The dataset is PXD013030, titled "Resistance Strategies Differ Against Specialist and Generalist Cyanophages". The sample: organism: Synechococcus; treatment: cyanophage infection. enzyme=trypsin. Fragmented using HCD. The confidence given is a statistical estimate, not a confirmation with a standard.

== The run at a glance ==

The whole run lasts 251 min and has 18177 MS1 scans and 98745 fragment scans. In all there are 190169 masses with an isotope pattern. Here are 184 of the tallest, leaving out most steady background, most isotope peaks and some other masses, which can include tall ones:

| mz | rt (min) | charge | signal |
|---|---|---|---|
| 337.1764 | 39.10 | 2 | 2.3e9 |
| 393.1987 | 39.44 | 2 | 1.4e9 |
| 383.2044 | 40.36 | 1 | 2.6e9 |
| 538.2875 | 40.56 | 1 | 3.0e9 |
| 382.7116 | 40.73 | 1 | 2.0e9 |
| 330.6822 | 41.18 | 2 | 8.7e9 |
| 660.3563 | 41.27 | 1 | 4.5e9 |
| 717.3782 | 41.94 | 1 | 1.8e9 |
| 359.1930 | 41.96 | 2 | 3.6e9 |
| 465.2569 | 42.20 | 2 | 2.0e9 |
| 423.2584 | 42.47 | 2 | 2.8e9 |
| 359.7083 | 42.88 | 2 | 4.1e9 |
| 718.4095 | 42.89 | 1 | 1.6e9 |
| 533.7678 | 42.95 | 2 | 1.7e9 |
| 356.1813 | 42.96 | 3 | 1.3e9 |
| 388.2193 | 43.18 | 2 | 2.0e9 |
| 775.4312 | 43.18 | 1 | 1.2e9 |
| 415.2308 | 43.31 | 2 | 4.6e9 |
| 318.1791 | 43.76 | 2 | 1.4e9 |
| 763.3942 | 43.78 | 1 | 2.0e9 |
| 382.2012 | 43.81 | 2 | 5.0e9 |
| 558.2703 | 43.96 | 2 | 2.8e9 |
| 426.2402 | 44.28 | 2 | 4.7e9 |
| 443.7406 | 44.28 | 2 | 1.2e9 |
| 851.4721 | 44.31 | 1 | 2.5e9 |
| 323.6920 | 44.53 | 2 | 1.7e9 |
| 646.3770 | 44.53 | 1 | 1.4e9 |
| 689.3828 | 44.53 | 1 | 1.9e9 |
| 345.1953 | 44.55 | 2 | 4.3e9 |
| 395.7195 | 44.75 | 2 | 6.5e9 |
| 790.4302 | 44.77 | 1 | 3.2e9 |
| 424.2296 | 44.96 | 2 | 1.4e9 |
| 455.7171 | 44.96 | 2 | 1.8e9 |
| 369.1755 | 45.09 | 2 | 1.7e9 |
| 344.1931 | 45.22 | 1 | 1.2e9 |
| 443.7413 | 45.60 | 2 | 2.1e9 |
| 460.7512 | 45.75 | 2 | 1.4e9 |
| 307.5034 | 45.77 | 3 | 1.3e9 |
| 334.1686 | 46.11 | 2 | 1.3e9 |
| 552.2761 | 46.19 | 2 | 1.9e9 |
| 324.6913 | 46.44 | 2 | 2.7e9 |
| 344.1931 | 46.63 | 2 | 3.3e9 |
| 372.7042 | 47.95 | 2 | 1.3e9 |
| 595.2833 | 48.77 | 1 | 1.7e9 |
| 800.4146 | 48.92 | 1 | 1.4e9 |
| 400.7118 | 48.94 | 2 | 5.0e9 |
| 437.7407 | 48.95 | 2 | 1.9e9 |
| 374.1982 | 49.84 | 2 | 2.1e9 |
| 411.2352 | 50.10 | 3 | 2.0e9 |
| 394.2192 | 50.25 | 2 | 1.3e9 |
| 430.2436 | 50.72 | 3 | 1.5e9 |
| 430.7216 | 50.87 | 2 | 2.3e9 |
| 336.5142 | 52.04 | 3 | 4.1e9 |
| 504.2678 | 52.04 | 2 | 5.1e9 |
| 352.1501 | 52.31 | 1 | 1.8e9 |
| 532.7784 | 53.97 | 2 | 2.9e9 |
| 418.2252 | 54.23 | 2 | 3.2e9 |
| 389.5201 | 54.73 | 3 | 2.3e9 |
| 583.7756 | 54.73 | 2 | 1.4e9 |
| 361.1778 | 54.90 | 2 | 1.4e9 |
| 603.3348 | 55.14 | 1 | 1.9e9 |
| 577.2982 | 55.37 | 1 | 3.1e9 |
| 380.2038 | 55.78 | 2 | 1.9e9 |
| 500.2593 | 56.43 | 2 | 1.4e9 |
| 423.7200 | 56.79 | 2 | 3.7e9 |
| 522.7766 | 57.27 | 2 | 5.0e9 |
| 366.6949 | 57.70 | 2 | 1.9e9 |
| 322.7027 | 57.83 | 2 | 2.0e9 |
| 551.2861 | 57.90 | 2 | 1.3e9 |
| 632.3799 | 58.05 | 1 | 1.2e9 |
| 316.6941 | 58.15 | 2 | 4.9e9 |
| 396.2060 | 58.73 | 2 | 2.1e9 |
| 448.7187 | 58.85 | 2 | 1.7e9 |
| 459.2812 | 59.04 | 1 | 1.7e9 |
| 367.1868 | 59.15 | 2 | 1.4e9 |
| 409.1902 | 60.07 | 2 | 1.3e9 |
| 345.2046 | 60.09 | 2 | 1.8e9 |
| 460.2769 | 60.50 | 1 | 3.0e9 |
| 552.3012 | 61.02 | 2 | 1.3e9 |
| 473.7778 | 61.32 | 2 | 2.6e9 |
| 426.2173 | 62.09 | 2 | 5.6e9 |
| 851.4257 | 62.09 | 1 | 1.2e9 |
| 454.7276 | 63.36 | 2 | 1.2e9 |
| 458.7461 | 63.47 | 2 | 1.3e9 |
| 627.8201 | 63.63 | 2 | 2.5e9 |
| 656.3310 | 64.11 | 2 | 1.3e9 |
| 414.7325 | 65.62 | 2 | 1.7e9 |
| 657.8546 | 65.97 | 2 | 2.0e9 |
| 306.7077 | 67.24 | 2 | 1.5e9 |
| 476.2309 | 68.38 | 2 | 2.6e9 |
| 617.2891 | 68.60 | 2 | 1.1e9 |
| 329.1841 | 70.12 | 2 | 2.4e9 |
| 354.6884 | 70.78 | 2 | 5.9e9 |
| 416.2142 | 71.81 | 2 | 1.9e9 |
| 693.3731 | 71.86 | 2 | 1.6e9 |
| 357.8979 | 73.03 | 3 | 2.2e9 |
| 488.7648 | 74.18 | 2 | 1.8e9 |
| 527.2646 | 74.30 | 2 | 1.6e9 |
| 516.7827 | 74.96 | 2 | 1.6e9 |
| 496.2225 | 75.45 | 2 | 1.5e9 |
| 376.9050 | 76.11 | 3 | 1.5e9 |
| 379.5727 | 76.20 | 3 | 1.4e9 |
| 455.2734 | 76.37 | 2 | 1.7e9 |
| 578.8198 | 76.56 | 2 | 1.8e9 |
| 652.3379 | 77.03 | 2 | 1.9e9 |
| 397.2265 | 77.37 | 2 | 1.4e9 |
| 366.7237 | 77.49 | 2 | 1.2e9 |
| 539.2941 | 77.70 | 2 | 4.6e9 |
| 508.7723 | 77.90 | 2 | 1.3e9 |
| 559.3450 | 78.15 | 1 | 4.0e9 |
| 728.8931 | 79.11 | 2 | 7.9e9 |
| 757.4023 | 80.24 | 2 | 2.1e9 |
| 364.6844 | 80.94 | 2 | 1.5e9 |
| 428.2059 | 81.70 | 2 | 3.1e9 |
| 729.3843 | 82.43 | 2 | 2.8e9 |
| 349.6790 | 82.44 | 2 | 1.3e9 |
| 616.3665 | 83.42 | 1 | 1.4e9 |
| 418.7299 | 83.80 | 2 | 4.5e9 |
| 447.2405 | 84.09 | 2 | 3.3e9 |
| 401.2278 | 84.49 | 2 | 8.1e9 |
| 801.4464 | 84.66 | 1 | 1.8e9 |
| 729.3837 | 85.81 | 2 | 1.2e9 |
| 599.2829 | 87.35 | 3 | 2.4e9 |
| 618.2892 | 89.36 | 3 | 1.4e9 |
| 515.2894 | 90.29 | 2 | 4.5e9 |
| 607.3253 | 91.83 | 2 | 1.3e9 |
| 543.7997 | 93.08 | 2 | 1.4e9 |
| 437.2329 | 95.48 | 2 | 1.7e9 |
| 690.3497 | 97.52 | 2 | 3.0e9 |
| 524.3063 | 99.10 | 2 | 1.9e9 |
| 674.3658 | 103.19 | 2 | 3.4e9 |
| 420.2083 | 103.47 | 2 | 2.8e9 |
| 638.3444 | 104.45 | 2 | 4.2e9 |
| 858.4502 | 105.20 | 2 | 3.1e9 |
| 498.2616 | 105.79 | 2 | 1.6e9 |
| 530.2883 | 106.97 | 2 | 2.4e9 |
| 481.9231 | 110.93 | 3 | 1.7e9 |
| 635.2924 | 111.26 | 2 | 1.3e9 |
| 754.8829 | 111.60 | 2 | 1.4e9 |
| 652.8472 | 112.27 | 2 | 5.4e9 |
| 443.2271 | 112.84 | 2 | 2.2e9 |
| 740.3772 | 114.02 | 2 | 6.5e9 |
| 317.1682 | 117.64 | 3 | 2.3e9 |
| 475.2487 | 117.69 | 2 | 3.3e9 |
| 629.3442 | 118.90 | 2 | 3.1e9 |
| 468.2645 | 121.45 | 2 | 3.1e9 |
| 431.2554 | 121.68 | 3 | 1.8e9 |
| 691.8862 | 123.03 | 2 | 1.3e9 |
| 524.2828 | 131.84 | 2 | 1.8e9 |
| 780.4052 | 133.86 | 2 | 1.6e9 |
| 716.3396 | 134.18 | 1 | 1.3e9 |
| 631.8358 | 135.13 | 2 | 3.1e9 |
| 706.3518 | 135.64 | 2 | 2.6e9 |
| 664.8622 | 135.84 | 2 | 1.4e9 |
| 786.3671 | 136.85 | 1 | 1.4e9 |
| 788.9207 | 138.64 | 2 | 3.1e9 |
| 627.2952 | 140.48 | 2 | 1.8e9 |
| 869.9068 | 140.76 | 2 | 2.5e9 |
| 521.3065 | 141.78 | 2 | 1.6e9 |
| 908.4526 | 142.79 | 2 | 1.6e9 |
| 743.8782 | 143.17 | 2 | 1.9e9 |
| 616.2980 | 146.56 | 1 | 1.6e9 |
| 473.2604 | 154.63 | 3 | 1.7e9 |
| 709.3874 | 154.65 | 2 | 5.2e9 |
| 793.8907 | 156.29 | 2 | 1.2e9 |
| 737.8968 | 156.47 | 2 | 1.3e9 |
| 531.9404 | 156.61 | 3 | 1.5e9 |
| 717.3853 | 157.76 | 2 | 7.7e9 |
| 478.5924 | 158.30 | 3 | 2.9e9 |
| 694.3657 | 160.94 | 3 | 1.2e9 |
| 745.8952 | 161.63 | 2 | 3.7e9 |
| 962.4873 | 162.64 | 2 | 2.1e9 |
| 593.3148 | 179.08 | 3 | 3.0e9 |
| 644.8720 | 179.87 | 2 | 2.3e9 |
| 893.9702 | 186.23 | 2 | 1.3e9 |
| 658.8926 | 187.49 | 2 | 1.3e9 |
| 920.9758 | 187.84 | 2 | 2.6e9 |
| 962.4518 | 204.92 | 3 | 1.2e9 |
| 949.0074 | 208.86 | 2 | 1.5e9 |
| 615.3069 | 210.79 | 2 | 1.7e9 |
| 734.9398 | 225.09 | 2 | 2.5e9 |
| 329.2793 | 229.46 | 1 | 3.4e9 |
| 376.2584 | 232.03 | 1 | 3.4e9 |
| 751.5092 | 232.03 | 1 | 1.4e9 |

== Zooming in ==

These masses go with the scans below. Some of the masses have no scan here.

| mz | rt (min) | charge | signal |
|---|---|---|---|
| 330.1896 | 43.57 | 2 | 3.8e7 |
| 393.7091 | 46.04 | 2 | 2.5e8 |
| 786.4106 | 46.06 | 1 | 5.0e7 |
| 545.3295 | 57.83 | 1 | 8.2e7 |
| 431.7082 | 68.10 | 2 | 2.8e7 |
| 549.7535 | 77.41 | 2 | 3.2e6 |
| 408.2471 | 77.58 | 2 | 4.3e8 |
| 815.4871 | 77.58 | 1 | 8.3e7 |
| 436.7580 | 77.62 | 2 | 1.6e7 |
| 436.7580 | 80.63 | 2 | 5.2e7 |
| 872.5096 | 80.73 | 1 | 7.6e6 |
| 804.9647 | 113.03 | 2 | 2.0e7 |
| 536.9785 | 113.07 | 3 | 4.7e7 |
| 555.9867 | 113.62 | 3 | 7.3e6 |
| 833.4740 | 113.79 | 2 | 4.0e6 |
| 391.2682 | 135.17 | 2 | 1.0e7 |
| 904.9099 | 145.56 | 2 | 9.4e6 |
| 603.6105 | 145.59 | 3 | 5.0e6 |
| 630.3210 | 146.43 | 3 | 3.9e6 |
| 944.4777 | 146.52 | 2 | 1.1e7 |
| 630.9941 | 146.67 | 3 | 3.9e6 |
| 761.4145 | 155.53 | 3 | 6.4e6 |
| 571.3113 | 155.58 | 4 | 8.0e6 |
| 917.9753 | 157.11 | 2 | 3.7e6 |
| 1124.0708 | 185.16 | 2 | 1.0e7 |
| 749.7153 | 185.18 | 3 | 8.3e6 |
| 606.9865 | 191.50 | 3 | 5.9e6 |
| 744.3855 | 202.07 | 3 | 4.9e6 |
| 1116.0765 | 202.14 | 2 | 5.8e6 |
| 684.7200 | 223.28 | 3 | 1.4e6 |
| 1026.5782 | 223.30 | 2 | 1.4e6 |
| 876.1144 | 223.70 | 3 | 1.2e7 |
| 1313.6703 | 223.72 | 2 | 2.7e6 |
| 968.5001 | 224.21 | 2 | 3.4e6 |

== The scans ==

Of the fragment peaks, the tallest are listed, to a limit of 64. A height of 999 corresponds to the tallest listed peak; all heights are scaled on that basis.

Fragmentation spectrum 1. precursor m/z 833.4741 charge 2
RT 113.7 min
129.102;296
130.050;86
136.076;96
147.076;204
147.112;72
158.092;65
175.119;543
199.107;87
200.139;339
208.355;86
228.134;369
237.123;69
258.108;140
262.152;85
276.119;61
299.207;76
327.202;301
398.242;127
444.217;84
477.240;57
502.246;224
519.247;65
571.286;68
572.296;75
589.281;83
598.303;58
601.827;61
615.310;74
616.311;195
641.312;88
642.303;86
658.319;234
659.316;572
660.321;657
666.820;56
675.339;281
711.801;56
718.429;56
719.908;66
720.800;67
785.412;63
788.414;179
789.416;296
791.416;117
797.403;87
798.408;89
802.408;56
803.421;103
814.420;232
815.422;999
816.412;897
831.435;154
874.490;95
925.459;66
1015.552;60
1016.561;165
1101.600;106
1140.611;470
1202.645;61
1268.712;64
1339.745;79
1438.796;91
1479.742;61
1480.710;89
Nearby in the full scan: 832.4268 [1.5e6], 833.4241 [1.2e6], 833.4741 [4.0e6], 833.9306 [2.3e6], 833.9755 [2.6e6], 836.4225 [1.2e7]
What it could be:
1. [Carbamidomethyl]-AVVAKPEIVLSPEEK (confidence 65%)
2. none of these (confidence 35%)
Matched peaks: 1140.611: y10; 228.134: b2; 200.139: a2; 327.202: b3; 129.102: y1-18; 502.246: y4; 398.242: b4; 1438.796: y13; 589.281: y5; 1339.745: y12; 299.207: a3; 147.112: y1; 719.908: y13(2+); 1268.712: y11

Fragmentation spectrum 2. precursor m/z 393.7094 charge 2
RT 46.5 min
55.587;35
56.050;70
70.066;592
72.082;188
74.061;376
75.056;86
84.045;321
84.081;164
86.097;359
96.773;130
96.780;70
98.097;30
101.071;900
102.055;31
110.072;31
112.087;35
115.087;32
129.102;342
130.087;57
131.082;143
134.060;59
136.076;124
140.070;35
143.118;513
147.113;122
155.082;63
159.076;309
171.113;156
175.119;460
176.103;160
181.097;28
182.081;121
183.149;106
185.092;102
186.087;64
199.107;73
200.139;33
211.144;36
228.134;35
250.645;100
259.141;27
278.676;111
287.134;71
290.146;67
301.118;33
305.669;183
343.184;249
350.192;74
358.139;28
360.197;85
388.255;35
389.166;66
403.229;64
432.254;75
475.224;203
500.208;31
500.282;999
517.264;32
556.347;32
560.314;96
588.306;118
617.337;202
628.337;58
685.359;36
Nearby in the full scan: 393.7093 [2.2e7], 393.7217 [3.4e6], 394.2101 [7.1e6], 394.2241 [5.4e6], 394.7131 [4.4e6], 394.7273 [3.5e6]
What it could be:
1. TGQPLDR (confidence 99%)
Matched peaks: 500.282: y4; 101.071: Imm-Q; 70.066: Imm-P; 175.119: y1; 74.061: a1; 86.097: Imm-L/I; 84.045: Imm-Q-17; 159.076: b2; 343.184: y6(2+); 305.669: y5-18(2+); 131.082: a2; 183.149: int(PL-28); 250.645: y4(2+); 287.134: b3; 290.146: y2; 186.087: int(GQ); 403.229: y3; 628.337: y5; 211.144: int(PL); 685.359: y6; 112.087: Imm-R-17; 259.141: a3

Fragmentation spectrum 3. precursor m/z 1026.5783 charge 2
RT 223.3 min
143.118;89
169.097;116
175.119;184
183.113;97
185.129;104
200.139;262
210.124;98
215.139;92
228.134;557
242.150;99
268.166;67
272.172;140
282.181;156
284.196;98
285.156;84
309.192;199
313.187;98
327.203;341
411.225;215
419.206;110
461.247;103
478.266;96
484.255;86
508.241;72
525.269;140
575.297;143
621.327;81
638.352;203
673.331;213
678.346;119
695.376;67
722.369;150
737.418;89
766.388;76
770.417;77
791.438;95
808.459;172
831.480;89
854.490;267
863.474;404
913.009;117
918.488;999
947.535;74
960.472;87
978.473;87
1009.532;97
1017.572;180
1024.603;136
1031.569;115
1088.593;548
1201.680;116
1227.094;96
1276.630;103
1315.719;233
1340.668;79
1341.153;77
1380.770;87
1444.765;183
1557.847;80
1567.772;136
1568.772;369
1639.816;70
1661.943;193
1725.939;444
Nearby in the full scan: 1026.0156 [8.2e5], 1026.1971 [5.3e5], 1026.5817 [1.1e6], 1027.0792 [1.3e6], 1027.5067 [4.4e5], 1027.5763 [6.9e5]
What it could be:
1. QVVPALENLGLPVFGVM[Oxidation]PR (confidence 90%)
Matched peaks: 918.488: y8; 228.134: b2; 1088.593: y10; 1725.939: y16; 863.474: y16(2+); 327.203: b3; 854.490: y8-64; 200.139: a2; 1315.719: y12; 411.225: int(PALE); 638.352: int(PALENL); 309.192: b3-18; 1661.943: y16-64; 175.119: y1; 1444.765: y13; 1017.572: p-18(2+); 282.181: int(PAL); 722.369: y6; 575.297: y5; 272.172: y2; 525.269: int(PALEN); 913.009: y17(2+); 1201.680: y11; 169.097: int(PA); 1031.569: y9; 419.206: y3; 185.129: int(AL); 284.196: int(LGL); 210.124: b2-18; 478.266: b5-17; 737.418: b7; 1380.770: y13-64; 285.156: int(NLG); 1557.847: y14; 770.417: y14-18(2+); 268.166: int(VPA)

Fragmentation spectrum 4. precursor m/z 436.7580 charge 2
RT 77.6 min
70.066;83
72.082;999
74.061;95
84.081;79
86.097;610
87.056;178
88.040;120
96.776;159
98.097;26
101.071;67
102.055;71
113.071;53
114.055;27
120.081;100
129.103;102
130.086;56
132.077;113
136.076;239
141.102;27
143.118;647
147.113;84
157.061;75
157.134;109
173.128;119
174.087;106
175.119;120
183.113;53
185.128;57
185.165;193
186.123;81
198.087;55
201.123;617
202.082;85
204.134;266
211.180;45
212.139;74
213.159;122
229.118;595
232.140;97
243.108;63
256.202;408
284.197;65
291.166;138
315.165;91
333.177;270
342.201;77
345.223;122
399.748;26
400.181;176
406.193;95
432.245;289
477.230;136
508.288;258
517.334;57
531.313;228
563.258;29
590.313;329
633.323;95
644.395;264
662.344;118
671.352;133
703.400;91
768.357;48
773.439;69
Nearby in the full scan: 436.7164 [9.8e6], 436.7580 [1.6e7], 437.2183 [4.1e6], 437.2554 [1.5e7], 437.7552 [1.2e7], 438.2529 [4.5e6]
What it could be:
1. VEIVVE[Carbamidomethyl]K (confidence 70%)
2. none of these (confidence 30%)
Matched peaks: 72.082: Imm-V; 201.123: a2; 86.097: Imm-L/I; 229.118: b2; 432.245: y3; 333.177: y2; 644.395: y5; 531.313: y4; 185.165: int(IV-28); 213.159: int(IV); 129.103: y1-18; 315.165: y2-18; 147.113: y1; 84.081: Imm-K-17; 342.201: b3; 102.055: Imm-E; 773.439: y6; 130.086: y1-17

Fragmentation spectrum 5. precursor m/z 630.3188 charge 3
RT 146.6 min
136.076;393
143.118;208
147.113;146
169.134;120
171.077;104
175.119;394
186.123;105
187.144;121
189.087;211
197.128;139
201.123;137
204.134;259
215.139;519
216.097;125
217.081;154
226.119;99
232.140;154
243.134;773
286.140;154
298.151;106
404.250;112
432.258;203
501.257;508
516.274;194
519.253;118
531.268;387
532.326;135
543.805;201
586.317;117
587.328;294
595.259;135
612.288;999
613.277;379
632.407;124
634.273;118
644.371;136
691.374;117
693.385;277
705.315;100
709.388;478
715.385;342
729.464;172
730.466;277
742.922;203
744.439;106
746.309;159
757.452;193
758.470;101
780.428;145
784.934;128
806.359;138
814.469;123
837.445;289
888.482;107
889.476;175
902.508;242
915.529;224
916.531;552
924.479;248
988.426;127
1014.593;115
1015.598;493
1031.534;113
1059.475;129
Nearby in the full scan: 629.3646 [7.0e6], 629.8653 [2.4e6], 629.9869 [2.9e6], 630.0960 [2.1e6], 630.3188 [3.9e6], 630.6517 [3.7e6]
What it could be:
1. VGSQTLSYGASGAGTFSLGK selected as M+1 (confidence 90%)
Matched peaks: 709.388: y7; 136.076: Imm-Y; 837.445: y9; 204.134: y2; 924.479: y10; 147.113: y1; 780.428: y8; 586.317: b6; 691.374: y7-18; 404.250: y4; 186.123: y2-18; 226.119: b3-18

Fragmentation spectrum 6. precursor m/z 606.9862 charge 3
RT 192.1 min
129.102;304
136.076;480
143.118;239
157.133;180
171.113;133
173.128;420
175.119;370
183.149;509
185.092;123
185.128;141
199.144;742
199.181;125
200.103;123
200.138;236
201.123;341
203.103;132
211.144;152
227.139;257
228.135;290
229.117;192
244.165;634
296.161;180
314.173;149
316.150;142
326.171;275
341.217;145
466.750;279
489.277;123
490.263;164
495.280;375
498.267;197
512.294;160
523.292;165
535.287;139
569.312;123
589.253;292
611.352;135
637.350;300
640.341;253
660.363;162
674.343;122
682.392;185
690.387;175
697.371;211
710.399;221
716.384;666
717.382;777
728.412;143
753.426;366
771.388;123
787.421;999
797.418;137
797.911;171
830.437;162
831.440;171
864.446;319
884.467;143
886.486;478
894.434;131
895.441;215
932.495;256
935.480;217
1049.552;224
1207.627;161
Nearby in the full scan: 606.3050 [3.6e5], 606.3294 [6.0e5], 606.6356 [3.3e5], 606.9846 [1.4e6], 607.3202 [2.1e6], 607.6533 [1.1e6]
What it could be:
1. IGGAQAIAAMAFGTESVPK (confidence 99%)
Matched peaks: 717.382: y7; 244.165: y2; 753.426: b9; 864.446: y8; 129.102: y1-18; 228.135: b3; 227.139: y2-17; 143.118: a2; 200.138: a3; 935.480: y9; 498.267: b6; 682.392: b8; 660.363: y6; 884.467: b10; 316.150: int(ESV); 611.352: b7; 171.113: b2

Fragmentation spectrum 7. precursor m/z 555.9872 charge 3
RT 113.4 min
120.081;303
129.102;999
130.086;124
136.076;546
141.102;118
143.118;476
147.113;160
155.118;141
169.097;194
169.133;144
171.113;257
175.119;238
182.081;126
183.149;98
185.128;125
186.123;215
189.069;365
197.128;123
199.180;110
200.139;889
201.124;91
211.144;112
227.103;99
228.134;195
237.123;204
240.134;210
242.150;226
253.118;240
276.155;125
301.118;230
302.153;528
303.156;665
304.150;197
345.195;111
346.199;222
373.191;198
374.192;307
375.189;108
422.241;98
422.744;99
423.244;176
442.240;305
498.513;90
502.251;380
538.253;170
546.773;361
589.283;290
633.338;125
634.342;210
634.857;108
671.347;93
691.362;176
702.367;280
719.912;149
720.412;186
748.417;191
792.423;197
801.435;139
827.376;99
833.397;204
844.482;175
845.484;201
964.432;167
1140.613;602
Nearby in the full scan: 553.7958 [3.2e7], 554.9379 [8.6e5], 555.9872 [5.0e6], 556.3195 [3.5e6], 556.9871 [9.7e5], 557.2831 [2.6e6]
What it could be:
1. [Carbamidomethyl]-AVVAKPEIVLSPEEK (confidence 75%)
2. none of these (confidence 25%)
Matched peaks: 129.102: y1-18; 200.139: a2; 1140.613: y10; 502.251: y4; 589.283: y5; 702.367: y6; 228.134: b2; 720.412: y13(2+)+i; 147.113: y1; 719.912: y13(2+); 801.435: y7; 276.155: y2; 130.086: y1-17; 634.857: y11(2+)

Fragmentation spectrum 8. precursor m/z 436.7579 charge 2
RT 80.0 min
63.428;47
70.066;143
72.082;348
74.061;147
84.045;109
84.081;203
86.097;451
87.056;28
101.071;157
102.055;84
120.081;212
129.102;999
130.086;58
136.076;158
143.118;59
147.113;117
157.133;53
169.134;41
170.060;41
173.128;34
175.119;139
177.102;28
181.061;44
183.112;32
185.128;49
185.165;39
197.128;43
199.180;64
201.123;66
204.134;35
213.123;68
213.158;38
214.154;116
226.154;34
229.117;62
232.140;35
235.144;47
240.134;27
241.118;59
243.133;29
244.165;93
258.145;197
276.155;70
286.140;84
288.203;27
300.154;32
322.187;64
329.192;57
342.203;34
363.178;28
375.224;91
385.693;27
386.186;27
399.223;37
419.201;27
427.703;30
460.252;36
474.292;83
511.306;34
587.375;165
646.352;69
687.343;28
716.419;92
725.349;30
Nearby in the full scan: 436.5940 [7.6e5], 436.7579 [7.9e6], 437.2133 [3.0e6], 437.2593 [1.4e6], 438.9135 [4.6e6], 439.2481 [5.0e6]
What it could be:
1. [Carbamidomethyl]-VEIVVEK (confidence 85%)
2. none of these (confidence 15%)
Matched peaks: 129.102: a1; 86.097: Imm-L/I; 72.082: Imm-V; 84.081: Imm-K-17; 258.145: a2; 587.375: y5; 147.113: y1; 84.045: Imm-E-18; 716.419: y6; 375.224: y3; 102.055: Imm-E; 286.140: b2; 474.292: y4; 276.155: y2; 201.123: int(VE-28); 229.117: int(VE); 130.086: y1-17; 185.165: int(IV-28); 213.158: int(IV); 399.223: b3; 342.203: int(EIV); 243.133: int(EI)

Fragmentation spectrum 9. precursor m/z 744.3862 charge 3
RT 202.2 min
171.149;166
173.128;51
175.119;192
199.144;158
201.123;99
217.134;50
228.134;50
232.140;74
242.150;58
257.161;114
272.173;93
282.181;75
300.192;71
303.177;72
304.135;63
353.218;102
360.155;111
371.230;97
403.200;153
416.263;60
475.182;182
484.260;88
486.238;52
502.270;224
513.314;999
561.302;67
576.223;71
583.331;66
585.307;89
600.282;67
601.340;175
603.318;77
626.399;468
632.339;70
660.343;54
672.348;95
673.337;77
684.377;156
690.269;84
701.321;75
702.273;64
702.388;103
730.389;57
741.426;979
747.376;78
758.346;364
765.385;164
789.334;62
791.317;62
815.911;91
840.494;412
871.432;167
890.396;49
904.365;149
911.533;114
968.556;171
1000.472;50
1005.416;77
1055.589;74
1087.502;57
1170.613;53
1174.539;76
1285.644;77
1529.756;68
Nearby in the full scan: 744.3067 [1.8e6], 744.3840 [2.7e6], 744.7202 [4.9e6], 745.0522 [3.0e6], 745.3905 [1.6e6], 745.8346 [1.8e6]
What it could be:
1. VVTAMVTPFDDSGAVDLPLAGR (confidence 99%)
Matched peaks: 513.314: y5; 741.426: y7; 626.399: y6; 840.494: y8; 502.270: b5; 175.119: y1; 475.182: int(PFDD); 601.340: b6; 968.556: y10; 171.149: a2; 765.385: y15(2+); 199.144: b2; 684.377: b7-18; 403.200: int(VTAM); 257.161: y5(2+); 911.533: y9; 360.155: int(PFD); 702.388: b7; 353.218: b4-18; 201.123: int(VT); 371.230: b4; 815.911: y16(2+); 484.260: b5-18; 1285.644: y13; 282.181: b3-18; 1055.589: y11; 232.140: y2; 303.177: y3; 300.192: b3; 1529.756: y15; 583.331: b6-18; 304.135: int(TAM); 416.263: y4; 242.150: int(LAG); 1170.613: y12; 173.128: int(VT-28); 228.134: int(GAV)

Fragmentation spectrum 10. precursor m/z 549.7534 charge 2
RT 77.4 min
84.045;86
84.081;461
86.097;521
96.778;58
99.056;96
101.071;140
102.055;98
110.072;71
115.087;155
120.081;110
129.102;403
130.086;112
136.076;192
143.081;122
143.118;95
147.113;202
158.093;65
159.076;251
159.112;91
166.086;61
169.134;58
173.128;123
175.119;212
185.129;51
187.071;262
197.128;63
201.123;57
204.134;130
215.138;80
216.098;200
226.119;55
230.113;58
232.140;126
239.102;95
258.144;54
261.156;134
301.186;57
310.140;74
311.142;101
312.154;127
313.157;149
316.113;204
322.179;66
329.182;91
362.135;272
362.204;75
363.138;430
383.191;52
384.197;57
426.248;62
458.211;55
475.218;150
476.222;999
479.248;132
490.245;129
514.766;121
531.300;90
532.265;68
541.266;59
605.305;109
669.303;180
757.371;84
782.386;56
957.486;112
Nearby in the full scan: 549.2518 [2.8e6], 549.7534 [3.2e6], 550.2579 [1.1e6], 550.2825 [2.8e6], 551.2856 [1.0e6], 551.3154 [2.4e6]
What it could be: none found

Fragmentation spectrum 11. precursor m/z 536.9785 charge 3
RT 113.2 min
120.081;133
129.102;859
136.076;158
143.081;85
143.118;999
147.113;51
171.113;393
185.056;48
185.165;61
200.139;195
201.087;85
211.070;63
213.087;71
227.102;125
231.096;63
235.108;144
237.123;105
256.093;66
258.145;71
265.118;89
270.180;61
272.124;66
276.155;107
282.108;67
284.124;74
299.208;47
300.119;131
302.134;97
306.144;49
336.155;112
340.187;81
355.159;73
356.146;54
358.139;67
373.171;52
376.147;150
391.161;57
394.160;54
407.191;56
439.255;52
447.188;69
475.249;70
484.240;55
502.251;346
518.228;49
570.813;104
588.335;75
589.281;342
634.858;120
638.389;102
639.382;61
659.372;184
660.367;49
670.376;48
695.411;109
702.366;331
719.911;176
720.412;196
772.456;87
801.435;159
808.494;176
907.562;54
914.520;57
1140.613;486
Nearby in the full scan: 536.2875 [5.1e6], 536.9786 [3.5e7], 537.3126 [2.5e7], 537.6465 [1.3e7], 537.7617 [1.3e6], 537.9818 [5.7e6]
What it could be:
1. AVVAKPEIVLSPEEK (confidence 99%)
Matched peaks: 143.118: a2; 129.102: y1-18; 1140.613: y10; 171.113: b2; 502.251: y4; 589.281: y5; 702.366: y6; 720.412: y13(2+)+i; 200.139: int(AK); 808.494: b8; 719.911: y13(2+); 801.435: y7; 227.102: int(PE); 634.858: y11(2+); 695.411: b7; 276.155: y2; 570.813: y10(2+); 340.187: int(PEI); 258.145: y2-18; 270.180: b3; 914.520: y8; 484.240: y4-18; 356.146: int(PEE); 907.562: b9; 439.255: int(PEIV); 147.113: y1; 670.376: y12(2+); 299.208: int(VAK)

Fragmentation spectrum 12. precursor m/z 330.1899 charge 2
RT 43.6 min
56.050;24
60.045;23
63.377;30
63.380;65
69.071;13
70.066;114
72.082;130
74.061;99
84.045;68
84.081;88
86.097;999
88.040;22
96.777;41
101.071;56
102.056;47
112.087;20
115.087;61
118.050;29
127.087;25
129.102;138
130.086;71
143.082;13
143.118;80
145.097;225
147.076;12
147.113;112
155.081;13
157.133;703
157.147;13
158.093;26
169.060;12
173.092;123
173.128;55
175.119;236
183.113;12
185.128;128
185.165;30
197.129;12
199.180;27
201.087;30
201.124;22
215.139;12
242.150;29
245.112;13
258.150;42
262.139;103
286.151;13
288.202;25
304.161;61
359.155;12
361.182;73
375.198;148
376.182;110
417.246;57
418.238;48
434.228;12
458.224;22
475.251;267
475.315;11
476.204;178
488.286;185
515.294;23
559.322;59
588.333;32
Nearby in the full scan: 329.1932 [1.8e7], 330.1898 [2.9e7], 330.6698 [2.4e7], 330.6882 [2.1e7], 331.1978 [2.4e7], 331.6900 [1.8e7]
What it could be:
1. ALGAISQ (confidence 40%)
2. ALGALSQ (confidence 40%)
3. none of these (confidence 20%)
The I/L forms fit the peaks equally well.
Matched peaks under the best match: 86.097: Imm-L/I; 157.133: a2; 475.251: y5; 185.128: b2; 84.045: Imm-Q-17; 101.071: Imm-Q; 173.128: int(IS-28); 588.333: y6; 242.150: b3; 60.045: Imm-S; 201.124: int(IS); 458.224: y5-17; 183.113: int(IS-18); 147.076: y1

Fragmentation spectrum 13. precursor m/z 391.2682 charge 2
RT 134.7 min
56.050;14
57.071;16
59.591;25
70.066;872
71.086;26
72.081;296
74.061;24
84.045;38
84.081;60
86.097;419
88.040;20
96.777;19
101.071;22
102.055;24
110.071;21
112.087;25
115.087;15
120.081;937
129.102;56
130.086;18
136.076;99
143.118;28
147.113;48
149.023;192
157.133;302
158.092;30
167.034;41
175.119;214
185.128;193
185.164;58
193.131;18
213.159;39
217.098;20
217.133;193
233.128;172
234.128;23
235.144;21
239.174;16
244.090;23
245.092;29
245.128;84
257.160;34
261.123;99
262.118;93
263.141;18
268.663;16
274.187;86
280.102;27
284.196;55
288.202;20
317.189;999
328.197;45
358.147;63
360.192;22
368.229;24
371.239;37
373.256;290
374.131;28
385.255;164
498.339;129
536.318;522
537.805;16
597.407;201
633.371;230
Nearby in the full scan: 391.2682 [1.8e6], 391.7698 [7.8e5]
What it could be:
1. ALVLPIR (confidence 90%)
2. ALVLPLR (confidence 5%)
The I/L forms fit the peaks equally well.
Matched peaks under the best match: 70.066: Imm-P; 86.097: Imm-L/I; 157.133: a2; 72.081: Imm-V; 175.119: y1; 597.407: y5; 185.128: b2; 385.255: y3; 498.339: y4; 284.196: b3; 158.092: y1-17; 112.087: Imm-R-17; 368.229: y3-17; 288.202: y2

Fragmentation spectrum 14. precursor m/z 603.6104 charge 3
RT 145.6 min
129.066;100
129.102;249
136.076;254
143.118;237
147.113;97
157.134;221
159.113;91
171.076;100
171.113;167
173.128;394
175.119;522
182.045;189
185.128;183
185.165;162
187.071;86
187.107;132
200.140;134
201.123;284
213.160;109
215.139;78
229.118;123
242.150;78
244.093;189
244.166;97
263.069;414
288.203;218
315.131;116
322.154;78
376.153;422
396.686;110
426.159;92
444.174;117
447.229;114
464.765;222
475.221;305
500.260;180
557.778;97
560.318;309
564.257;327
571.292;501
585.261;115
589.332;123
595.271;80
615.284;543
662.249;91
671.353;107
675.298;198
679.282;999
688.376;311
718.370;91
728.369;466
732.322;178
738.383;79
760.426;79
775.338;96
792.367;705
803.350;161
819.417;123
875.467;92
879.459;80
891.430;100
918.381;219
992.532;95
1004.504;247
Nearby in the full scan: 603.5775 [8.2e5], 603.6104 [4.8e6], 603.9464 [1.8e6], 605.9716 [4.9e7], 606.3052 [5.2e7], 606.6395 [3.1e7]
What it could be:
1. DM[Oxidation]LVEAGADVLDNQM[Oxidation]R (confidence 99%)
Matched peaks: 679.282: y5; 792.367: y6; 615.284: y5-64; 175.119: y1; 728.369: y6-64; 376.153: b3; 263.069: b2; 564.257: y4; 475.221: b4; 918.381: b9; 675.298: b6; 244.093: int(GAD); 500.260: y4-64; 732.322: b7; 803.350: b8; 315.131: int(AGAD); 447.229: a4; 396.686: y6(2+); 891.430: y7; 775.338: y6-17; 662.249: y5-17; 322.154: y2

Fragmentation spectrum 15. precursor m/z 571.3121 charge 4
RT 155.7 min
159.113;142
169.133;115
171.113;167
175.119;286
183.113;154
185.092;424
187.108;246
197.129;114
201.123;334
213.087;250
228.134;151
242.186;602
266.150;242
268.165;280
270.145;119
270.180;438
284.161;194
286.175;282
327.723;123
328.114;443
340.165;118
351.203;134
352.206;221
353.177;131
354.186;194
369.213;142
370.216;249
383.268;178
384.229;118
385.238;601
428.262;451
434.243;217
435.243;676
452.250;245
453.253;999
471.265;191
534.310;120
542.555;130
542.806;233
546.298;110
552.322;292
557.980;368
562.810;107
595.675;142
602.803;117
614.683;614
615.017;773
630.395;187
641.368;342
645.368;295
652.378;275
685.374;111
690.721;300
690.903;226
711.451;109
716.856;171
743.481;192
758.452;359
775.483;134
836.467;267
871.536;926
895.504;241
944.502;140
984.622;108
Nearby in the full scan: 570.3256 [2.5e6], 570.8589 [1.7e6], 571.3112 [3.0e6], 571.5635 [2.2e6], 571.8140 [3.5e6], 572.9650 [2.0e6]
What it could be:
1. DPDLGIGPHVAVQVDDRPLIR (confidence 99%)
Matched peaks: 615.017: y17(3+)+i; 614.683: y17(3+); 385.238: y6(2+); 328.114: b3; 270.180: int(VAV); 185.092: a2; 557.980: y15(3+); 641.368: y11(2+); 690.721: y19(3+); 175.119: y1; 268.165: int(IGP); 652.378: y18(3+); 836.467: y15(2+); 213.087: b2; 542.806: y20(4+)+i; 690.903: y12(2+); 228.134: int(GIG); 595.675: y16(3+); 542.555: y20(4+); 327.723: y5(2+)

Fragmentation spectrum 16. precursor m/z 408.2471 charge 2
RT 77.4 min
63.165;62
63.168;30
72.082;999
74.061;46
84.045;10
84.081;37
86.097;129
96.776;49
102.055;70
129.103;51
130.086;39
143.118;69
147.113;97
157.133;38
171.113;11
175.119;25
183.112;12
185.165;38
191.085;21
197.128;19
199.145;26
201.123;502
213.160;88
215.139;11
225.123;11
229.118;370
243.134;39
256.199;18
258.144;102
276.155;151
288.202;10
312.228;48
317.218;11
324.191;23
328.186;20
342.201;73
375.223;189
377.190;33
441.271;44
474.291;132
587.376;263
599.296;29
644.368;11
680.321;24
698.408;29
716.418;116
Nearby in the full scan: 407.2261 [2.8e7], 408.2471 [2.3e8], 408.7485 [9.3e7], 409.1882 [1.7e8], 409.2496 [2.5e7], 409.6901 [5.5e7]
Against scan 8, this peptide measures about 57.02 Da lighter. The peaks in common include scan 8's y1, y2, y3, y4, y5 and y6. Moved by the same mass: scan 8's b2 to 229.118, b3 to 342.201.
What it could be:
1. VEIVVEK (confidence 99%)
Matched peaks: 72.082: Imm-V; 201.123: a2; 229.118: b2; 587.376: y5; 375.223: y3; 276.155: y2; 474.291: y4; 86.097: Imm-L/I; 716.418: y6; 258.144: y2-18; 147.113: y1; 213.160: int(IV); 342.201: b3; 102.055: Imm-E; 129.103: y1-18; 312.228: int(IVV); 441.271: b4; 130.086: y1-17; 243.134: int(EI); 185.165: int(IV-28); 84.081: Imm-K-17; 698.408: y6-18; 199.145: int(VV); 324.191: b3-18; 328.186: int(VVE); 225.123: int(EI-18); 215.139: int(EI-28); 84.045: Imm-E-18

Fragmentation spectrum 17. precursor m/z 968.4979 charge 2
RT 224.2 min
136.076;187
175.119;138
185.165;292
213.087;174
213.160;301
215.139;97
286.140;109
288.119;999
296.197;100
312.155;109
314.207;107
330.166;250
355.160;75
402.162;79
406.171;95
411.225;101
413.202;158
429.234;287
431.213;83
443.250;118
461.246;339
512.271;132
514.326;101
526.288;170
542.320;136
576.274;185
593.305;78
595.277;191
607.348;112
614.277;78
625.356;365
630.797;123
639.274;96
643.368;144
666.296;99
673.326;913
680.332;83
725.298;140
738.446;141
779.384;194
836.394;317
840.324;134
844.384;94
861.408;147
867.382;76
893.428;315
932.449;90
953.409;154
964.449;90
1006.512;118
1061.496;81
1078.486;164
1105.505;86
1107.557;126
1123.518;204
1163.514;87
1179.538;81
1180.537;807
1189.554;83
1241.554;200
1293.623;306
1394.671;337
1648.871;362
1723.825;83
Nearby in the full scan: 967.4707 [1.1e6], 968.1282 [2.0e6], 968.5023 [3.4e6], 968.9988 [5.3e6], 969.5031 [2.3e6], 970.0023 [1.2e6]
What it could be:
1. VLTDLTIGGIIDHWNPDG (confidence 99%)
Matched peaks: 288.119: y3; 1180.537: y11; 625.356: b6-18; 1648.871: b15; 1394.671: y13; 1293.623: y12; 213.160: b2; 185.165: a2; 429.234: b4; 330.166: int(LTD); 1123.518: y10; 213.087: int(PD); 953.409: y8; 643.368: b6; 738.446: b7-18; 725.298: y6; 542.320: b5; 840.324: y7; 443.250: int(LTDL); 312.155: int(LTD-18); 314.207: b3; 514.326: a5; 411.225: b4-18; 296.197: b3-18; 215.139: int(LT); 1163.514: y11-17; 1105.505: y10-18; 1723.825: y16; 431.213: int(TDLT); 402.162: y4

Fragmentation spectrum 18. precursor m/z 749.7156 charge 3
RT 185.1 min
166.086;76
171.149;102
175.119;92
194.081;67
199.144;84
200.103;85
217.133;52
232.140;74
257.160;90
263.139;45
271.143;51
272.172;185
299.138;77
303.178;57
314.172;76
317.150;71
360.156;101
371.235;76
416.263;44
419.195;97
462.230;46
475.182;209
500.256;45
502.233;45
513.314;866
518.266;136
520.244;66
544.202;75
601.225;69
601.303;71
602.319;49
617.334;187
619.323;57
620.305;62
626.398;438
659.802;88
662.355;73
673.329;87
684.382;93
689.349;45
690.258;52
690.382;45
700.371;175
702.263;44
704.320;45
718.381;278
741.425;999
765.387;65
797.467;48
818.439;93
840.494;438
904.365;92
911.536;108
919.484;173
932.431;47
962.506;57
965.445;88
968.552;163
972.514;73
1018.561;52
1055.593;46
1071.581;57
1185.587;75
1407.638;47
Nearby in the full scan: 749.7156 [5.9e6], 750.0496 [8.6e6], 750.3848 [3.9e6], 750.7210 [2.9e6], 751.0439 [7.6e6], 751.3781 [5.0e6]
Compared with scan 9, this peptide measures about 15.99 Da heavier. The peaks in common include that scan's y5(2+), y6, y7, y8, y9, y10, y11 and y15(2+). Shifted by that mass: that scan's b5 to 518.266, b6 to 617.334, b7 to 718.381.
What it could be:
1. VVTAM[Oxidation]VTPFDDSGAVDLPLAGR (confidence 99%)
Matched peaks: 741.425: y7; 513.314: y5; 626.398: y6; 840.494: y8; 718.381: b7; 475.182: int(PFDD); 617.334: b6; 700.371: b7-18; 968.552: y10; 518.266: b5; 911.536: y9; 171.149: a2; 360.156: int(PFD); 419.195: int(VTAM[Oxidation]); 175.119: y1; 257.160: y5(2+); 199.144: b2; 232.140: y2; 765.387: y15(2+); 962.506: b9; 303.178: y3; 1407.638: b14; 1055.593: y11; 690.382: a7; 500.256: b5-18; 416.263: y4

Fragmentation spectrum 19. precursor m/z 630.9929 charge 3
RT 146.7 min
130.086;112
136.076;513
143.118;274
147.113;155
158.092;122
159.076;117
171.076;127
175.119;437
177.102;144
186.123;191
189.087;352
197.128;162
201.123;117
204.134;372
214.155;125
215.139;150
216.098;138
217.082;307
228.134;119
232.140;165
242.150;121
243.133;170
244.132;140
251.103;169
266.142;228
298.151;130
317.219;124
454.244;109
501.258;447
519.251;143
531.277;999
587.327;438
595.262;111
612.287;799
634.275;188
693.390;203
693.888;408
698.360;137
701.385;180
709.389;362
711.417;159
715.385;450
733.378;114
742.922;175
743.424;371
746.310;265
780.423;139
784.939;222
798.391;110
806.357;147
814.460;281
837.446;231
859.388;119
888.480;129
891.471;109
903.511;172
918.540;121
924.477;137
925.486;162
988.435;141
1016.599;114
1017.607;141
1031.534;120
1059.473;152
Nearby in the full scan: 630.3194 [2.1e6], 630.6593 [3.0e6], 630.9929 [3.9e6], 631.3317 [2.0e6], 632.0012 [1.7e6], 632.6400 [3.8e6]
What it could be:
1. VGSQTLSYGASGAGTFSLGK selected as M+3 (confidence 90%)
Matched peaks: 136.076: Imm-Y; 204.134: y2; 709.389: y7; 837.446: y9; 186.123: y2-18; 925.486: y10+i; 147.113: y1; 244.132: b3; 780.423: y8; 924.477: y10; 317.219: y3; 130.086: y1-17

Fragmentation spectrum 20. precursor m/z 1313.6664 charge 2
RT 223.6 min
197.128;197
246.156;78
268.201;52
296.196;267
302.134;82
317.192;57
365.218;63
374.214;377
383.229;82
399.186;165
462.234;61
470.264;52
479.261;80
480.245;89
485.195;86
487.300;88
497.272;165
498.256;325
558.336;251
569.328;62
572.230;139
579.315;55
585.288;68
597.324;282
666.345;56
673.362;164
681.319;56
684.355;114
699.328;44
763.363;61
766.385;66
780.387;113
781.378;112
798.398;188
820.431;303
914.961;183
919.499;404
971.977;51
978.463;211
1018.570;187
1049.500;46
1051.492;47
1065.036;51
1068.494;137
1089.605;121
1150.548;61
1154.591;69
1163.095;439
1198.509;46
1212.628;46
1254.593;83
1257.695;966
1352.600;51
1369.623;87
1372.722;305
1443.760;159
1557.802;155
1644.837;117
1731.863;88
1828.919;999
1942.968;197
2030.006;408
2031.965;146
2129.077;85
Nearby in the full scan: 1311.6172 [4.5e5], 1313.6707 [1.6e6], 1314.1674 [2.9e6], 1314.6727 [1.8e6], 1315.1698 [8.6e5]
What it could be:
1. SDVPVVSNPSSNADPAAVVFDAIGAAR (confidence 90%)
Matched peaks: 1828.919: y19; 1257.695: y13; 1163.095: y24(2+); 2030.006: y21; 919.499: y9; 374.214: y4; 498.256: b5; 1372.722: y14; 820.431: y8; 597.324: b6; 296.196: int(VPV); 558.336: y6; 197.128: int(VP); 1942.968: y20; 798.398: b8; 1018.570: y10; 914.961: y19(2+); 497.272: int(PVVSN); 399.186: b4; 673.362: y7; 1443.760: y15; 1557.802: y16; 572.230: int(PSSNAD); 1089.605: y11; 1644.837: y17; 684.355: b7; 780.387: b8-18; 781.378: b8-17; 480.245: b5-18; 487.300: y5; 1731.863: y18; 1369.623: b14; 2129.077: y22; 1254.593: b13; 383.229: int(PVVS); 302.134: b3; 246.156: y2; 1154.591: y24-17(2+); 569.328: a6; 317.192: y3; 666.345: b7-18; 579.315: b6-18; 470.264: a5; 1352.600: b14-17; 971.977: y20(2+); 1065.036: y22(2+); 1212.628: y25(2+)

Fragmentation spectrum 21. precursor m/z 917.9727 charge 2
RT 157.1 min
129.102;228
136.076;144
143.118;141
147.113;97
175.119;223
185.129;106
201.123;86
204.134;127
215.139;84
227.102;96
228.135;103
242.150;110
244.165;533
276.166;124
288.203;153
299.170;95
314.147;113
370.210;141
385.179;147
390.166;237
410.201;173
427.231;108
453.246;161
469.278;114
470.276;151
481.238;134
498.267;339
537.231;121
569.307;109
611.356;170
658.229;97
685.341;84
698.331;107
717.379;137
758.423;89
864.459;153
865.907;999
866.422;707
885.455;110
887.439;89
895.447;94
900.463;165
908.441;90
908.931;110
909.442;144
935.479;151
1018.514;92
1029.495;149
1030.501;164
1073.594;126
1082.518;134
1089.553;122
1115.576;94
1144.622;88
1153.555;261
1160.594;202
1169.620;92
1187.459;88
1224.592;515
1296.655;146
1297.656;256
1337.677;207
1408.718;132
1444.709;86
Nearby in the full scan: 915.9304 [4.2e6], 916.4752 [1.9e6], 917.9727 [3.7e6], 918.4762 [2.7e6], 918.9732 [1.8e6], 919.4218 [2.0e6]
Against scan 6, the neutral mass is about 15.99 Da heavier. The peaks in common include that scan's b3, b6, b7, y2, y7 and y9. Shifted by that mass: scan 6's b10 to 900.463.
What it could be:
1. IGGAQAIAAM[Oxidation]AFGTESVPK (confidence 99%)
Matched peaks: 244.165: y2; 1224.592: y12; 498.267: b6; 1153.555: y11; 129.102: y1-18; 1337.677: y13; 1160.594: y12-64; 410.201: b5-17; 611.356: b7; 900.463: b10; 935.479: y9; 470.276: a6; 143.118: a2; 717.379: y7; 1082.518: y10; 481.238: b6-17; 1408.718: y14; 1089.553: y11-64; 314.147: int(GGAQ); 427.231: b5; 228.135: b3; 147.113: y1; 299.170: b4; 1018.514: y10-64

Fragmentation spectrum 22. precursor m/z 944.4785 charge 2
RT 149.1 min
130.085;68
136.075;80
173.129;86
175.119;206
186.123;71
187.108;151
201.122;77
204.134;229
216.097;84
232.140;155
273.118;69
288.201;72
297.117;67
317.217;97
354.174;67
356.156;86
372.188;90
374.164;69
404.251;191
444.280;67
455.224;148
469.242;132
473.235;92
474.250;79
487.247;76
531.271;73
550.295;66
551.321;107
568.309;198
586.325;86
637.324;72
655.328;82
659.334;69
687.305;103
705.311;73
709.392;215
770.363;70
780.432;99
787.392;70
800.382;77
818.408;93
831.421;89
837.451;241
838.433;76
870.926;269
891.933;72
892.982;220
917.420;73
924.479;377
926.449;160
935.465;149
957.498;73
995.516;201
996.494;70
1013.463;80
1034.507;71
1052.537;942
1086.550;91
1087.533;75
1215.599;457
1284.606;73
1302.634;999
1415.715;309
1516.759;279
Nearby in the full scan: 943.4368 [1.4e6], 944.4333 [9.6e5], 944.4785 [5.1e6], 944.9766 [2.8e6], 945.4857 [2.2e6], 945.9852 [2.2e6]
What it could be:
1. VGSQTLSYGASGAGTFSLGK (confidence 99%)
Matched peaks: 1302.634: y14; 1052.537: y12; 1215.599: y13; 924.479: y10; 1415.715: y15; 1516.759: y16; 837.451: y9; 204.134: y2; 709.392: y7; 995.516: y11; 568.309: b6-18; 404.251: y4; 187.108: y2-17; 935.465: p-18(2+); 455.224: b5-18; 551.321: y5; 780.432: y8; 317.217: y3; 818.408: b8-18; 473.235: b5; 372.188: b4; 586.325: b6; 173.129: int(LS-28); 216.097: int(SQ); 136.075: Imm-Y; 201.122: int(LS); 186.123: y2-18; 273.118: int(GSQ); 374.164: int(GSQT); 130.085: y1-17; 354.174: b4-18

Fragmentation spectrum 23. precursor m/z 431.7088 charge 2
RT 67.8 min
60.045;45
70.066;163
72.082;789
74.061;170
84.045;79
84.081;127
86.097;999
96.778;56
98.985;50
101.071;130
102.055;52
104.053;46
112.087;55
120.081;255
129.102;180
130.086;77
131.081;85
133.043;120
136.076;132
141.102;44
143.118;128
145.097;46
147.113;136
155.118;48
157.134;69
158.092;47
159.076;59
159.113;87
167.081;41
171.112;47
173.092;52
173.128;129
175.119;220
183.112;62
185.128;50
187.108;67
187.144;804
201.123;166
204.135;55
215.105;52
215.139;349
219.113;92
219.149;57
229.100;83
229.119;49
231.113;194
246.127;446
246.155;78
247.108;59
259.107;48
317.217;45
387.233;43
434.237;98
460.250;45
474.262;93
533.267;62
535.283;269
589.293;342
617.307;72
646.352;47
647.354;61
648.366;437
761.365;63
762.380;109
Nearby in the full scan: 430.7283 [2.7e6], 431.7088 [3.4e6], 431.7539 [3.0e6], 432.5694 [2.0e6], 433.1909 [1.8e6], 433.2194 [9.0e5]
What it could be:
1. C[Carbamidomethyl]LEDVAR (confidence 95%)
Matched peaks: 86.097: Imm-L/I; 72.082: Imm-V; 246.127: a2; 589.293: y5; 175.119: y1; 133.043: a1; 84.045: Imm-E-18; 246.155: y2; 112.087: Imm-R-17; 102.055: Imm-E; 158.092: y1-17; 460.250: y4

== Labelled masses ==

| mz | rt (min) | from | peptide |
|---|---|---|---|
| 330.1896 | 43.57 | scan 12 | ALGAISQ (only a guess) |
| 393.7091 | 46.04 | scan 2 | TGQPLDR |
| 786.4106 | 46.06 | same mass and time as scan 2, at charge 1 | TGQPLDR |
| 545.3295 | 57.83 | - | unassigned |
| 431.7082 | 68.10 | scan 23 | C[Carbamidomethyl]LEDVAR |
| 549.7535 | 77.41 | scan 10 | unassigned |
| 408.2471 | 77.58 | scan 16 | VEIVVEK |
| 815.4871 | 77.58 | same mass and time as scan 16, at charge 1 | VEIVVEK |
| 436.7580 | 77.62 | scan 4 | VEIVVE[Carbamidomethyl]K (uncertain) |
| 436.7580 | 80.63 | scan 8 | [Carbamidomethyl]-VEIVVEK |
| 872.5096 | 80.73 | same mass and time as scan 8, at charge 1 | [Carbamidomethyl]-VEIVVEK |
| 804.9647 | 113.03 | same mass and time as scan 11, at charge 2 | AVVAKPEIVLSPEEK |
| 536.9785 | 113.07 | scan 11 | AVVAKPEIVLSPEEK |
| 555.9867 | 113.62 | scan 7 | [Carbamidomethyl]-AVVAKPEIVLSPEEK (uncertain) |
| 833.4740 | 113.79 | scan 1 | [Carbamidomethyl]-AVVAKPEIVLSPEEK (uncertain) |
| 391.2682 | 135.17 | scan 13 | ALVLPIR |
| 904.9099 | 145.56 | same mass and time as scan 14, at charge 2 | DM[Oxidation]LVEAGADVLDNQM[Oxidation]R |
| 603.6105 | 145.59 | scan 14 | DM[Oxidation]LVEAGADVLDNQM[Oxidation]R |
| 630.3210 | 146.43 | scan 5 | VGSQTLSYGASGAGTFSLGK selected as M+1 |
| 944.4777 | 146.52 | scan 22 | VGSQTLSYGASGAGTFSLGK |
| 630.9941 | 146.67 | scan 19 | VGSQTLSYGASGAGTFSLGK selected as M+3 |
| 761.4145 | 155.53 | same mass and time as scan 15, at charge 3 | DPDLGIGPHVAVQVDDRPLIR |
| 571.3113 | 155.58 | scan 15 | DPDLGIGPHVAVQVDDRPLIR |
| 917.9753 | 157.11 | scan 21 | IGGAQAIAAM[Oxidation]AFGTESVPK |
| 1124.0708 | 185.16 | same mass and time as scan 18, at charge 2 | VVTAM[Oxidation]VTPFDDSGAVDLPLAGR |
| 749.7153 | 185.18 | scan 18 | VVTAM[Oxidation]VTPFDDSGAVDLPLAGR |
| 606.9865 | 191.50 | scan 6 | IGGAQAIAAMAFGTESVPK |
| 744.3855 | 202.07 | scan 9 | VVTAMVTPFDDSGAVDLPLAGR |
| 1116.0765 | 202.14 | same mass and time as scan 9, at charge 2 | VVTAMVTPFDDSGAVDLPLAGR |
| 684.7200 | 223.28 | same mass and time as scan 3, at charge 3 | QVVPALENLGLPVFGVM[Oxidation]PR |
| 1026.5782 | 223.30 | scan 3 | QVVPALENLGLPVFGVM[Oxidation]PR |
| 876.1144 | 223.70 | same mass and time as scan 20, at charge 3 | SDVPVVSNPSSNADPAAVVFDAIGAAR |
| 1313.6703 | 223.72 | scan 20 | SDVPVVSNPSSNADPAAVVFDAIGAAR |
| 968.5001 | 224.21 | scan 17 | VLTDLTIGGIIDHWNPDG |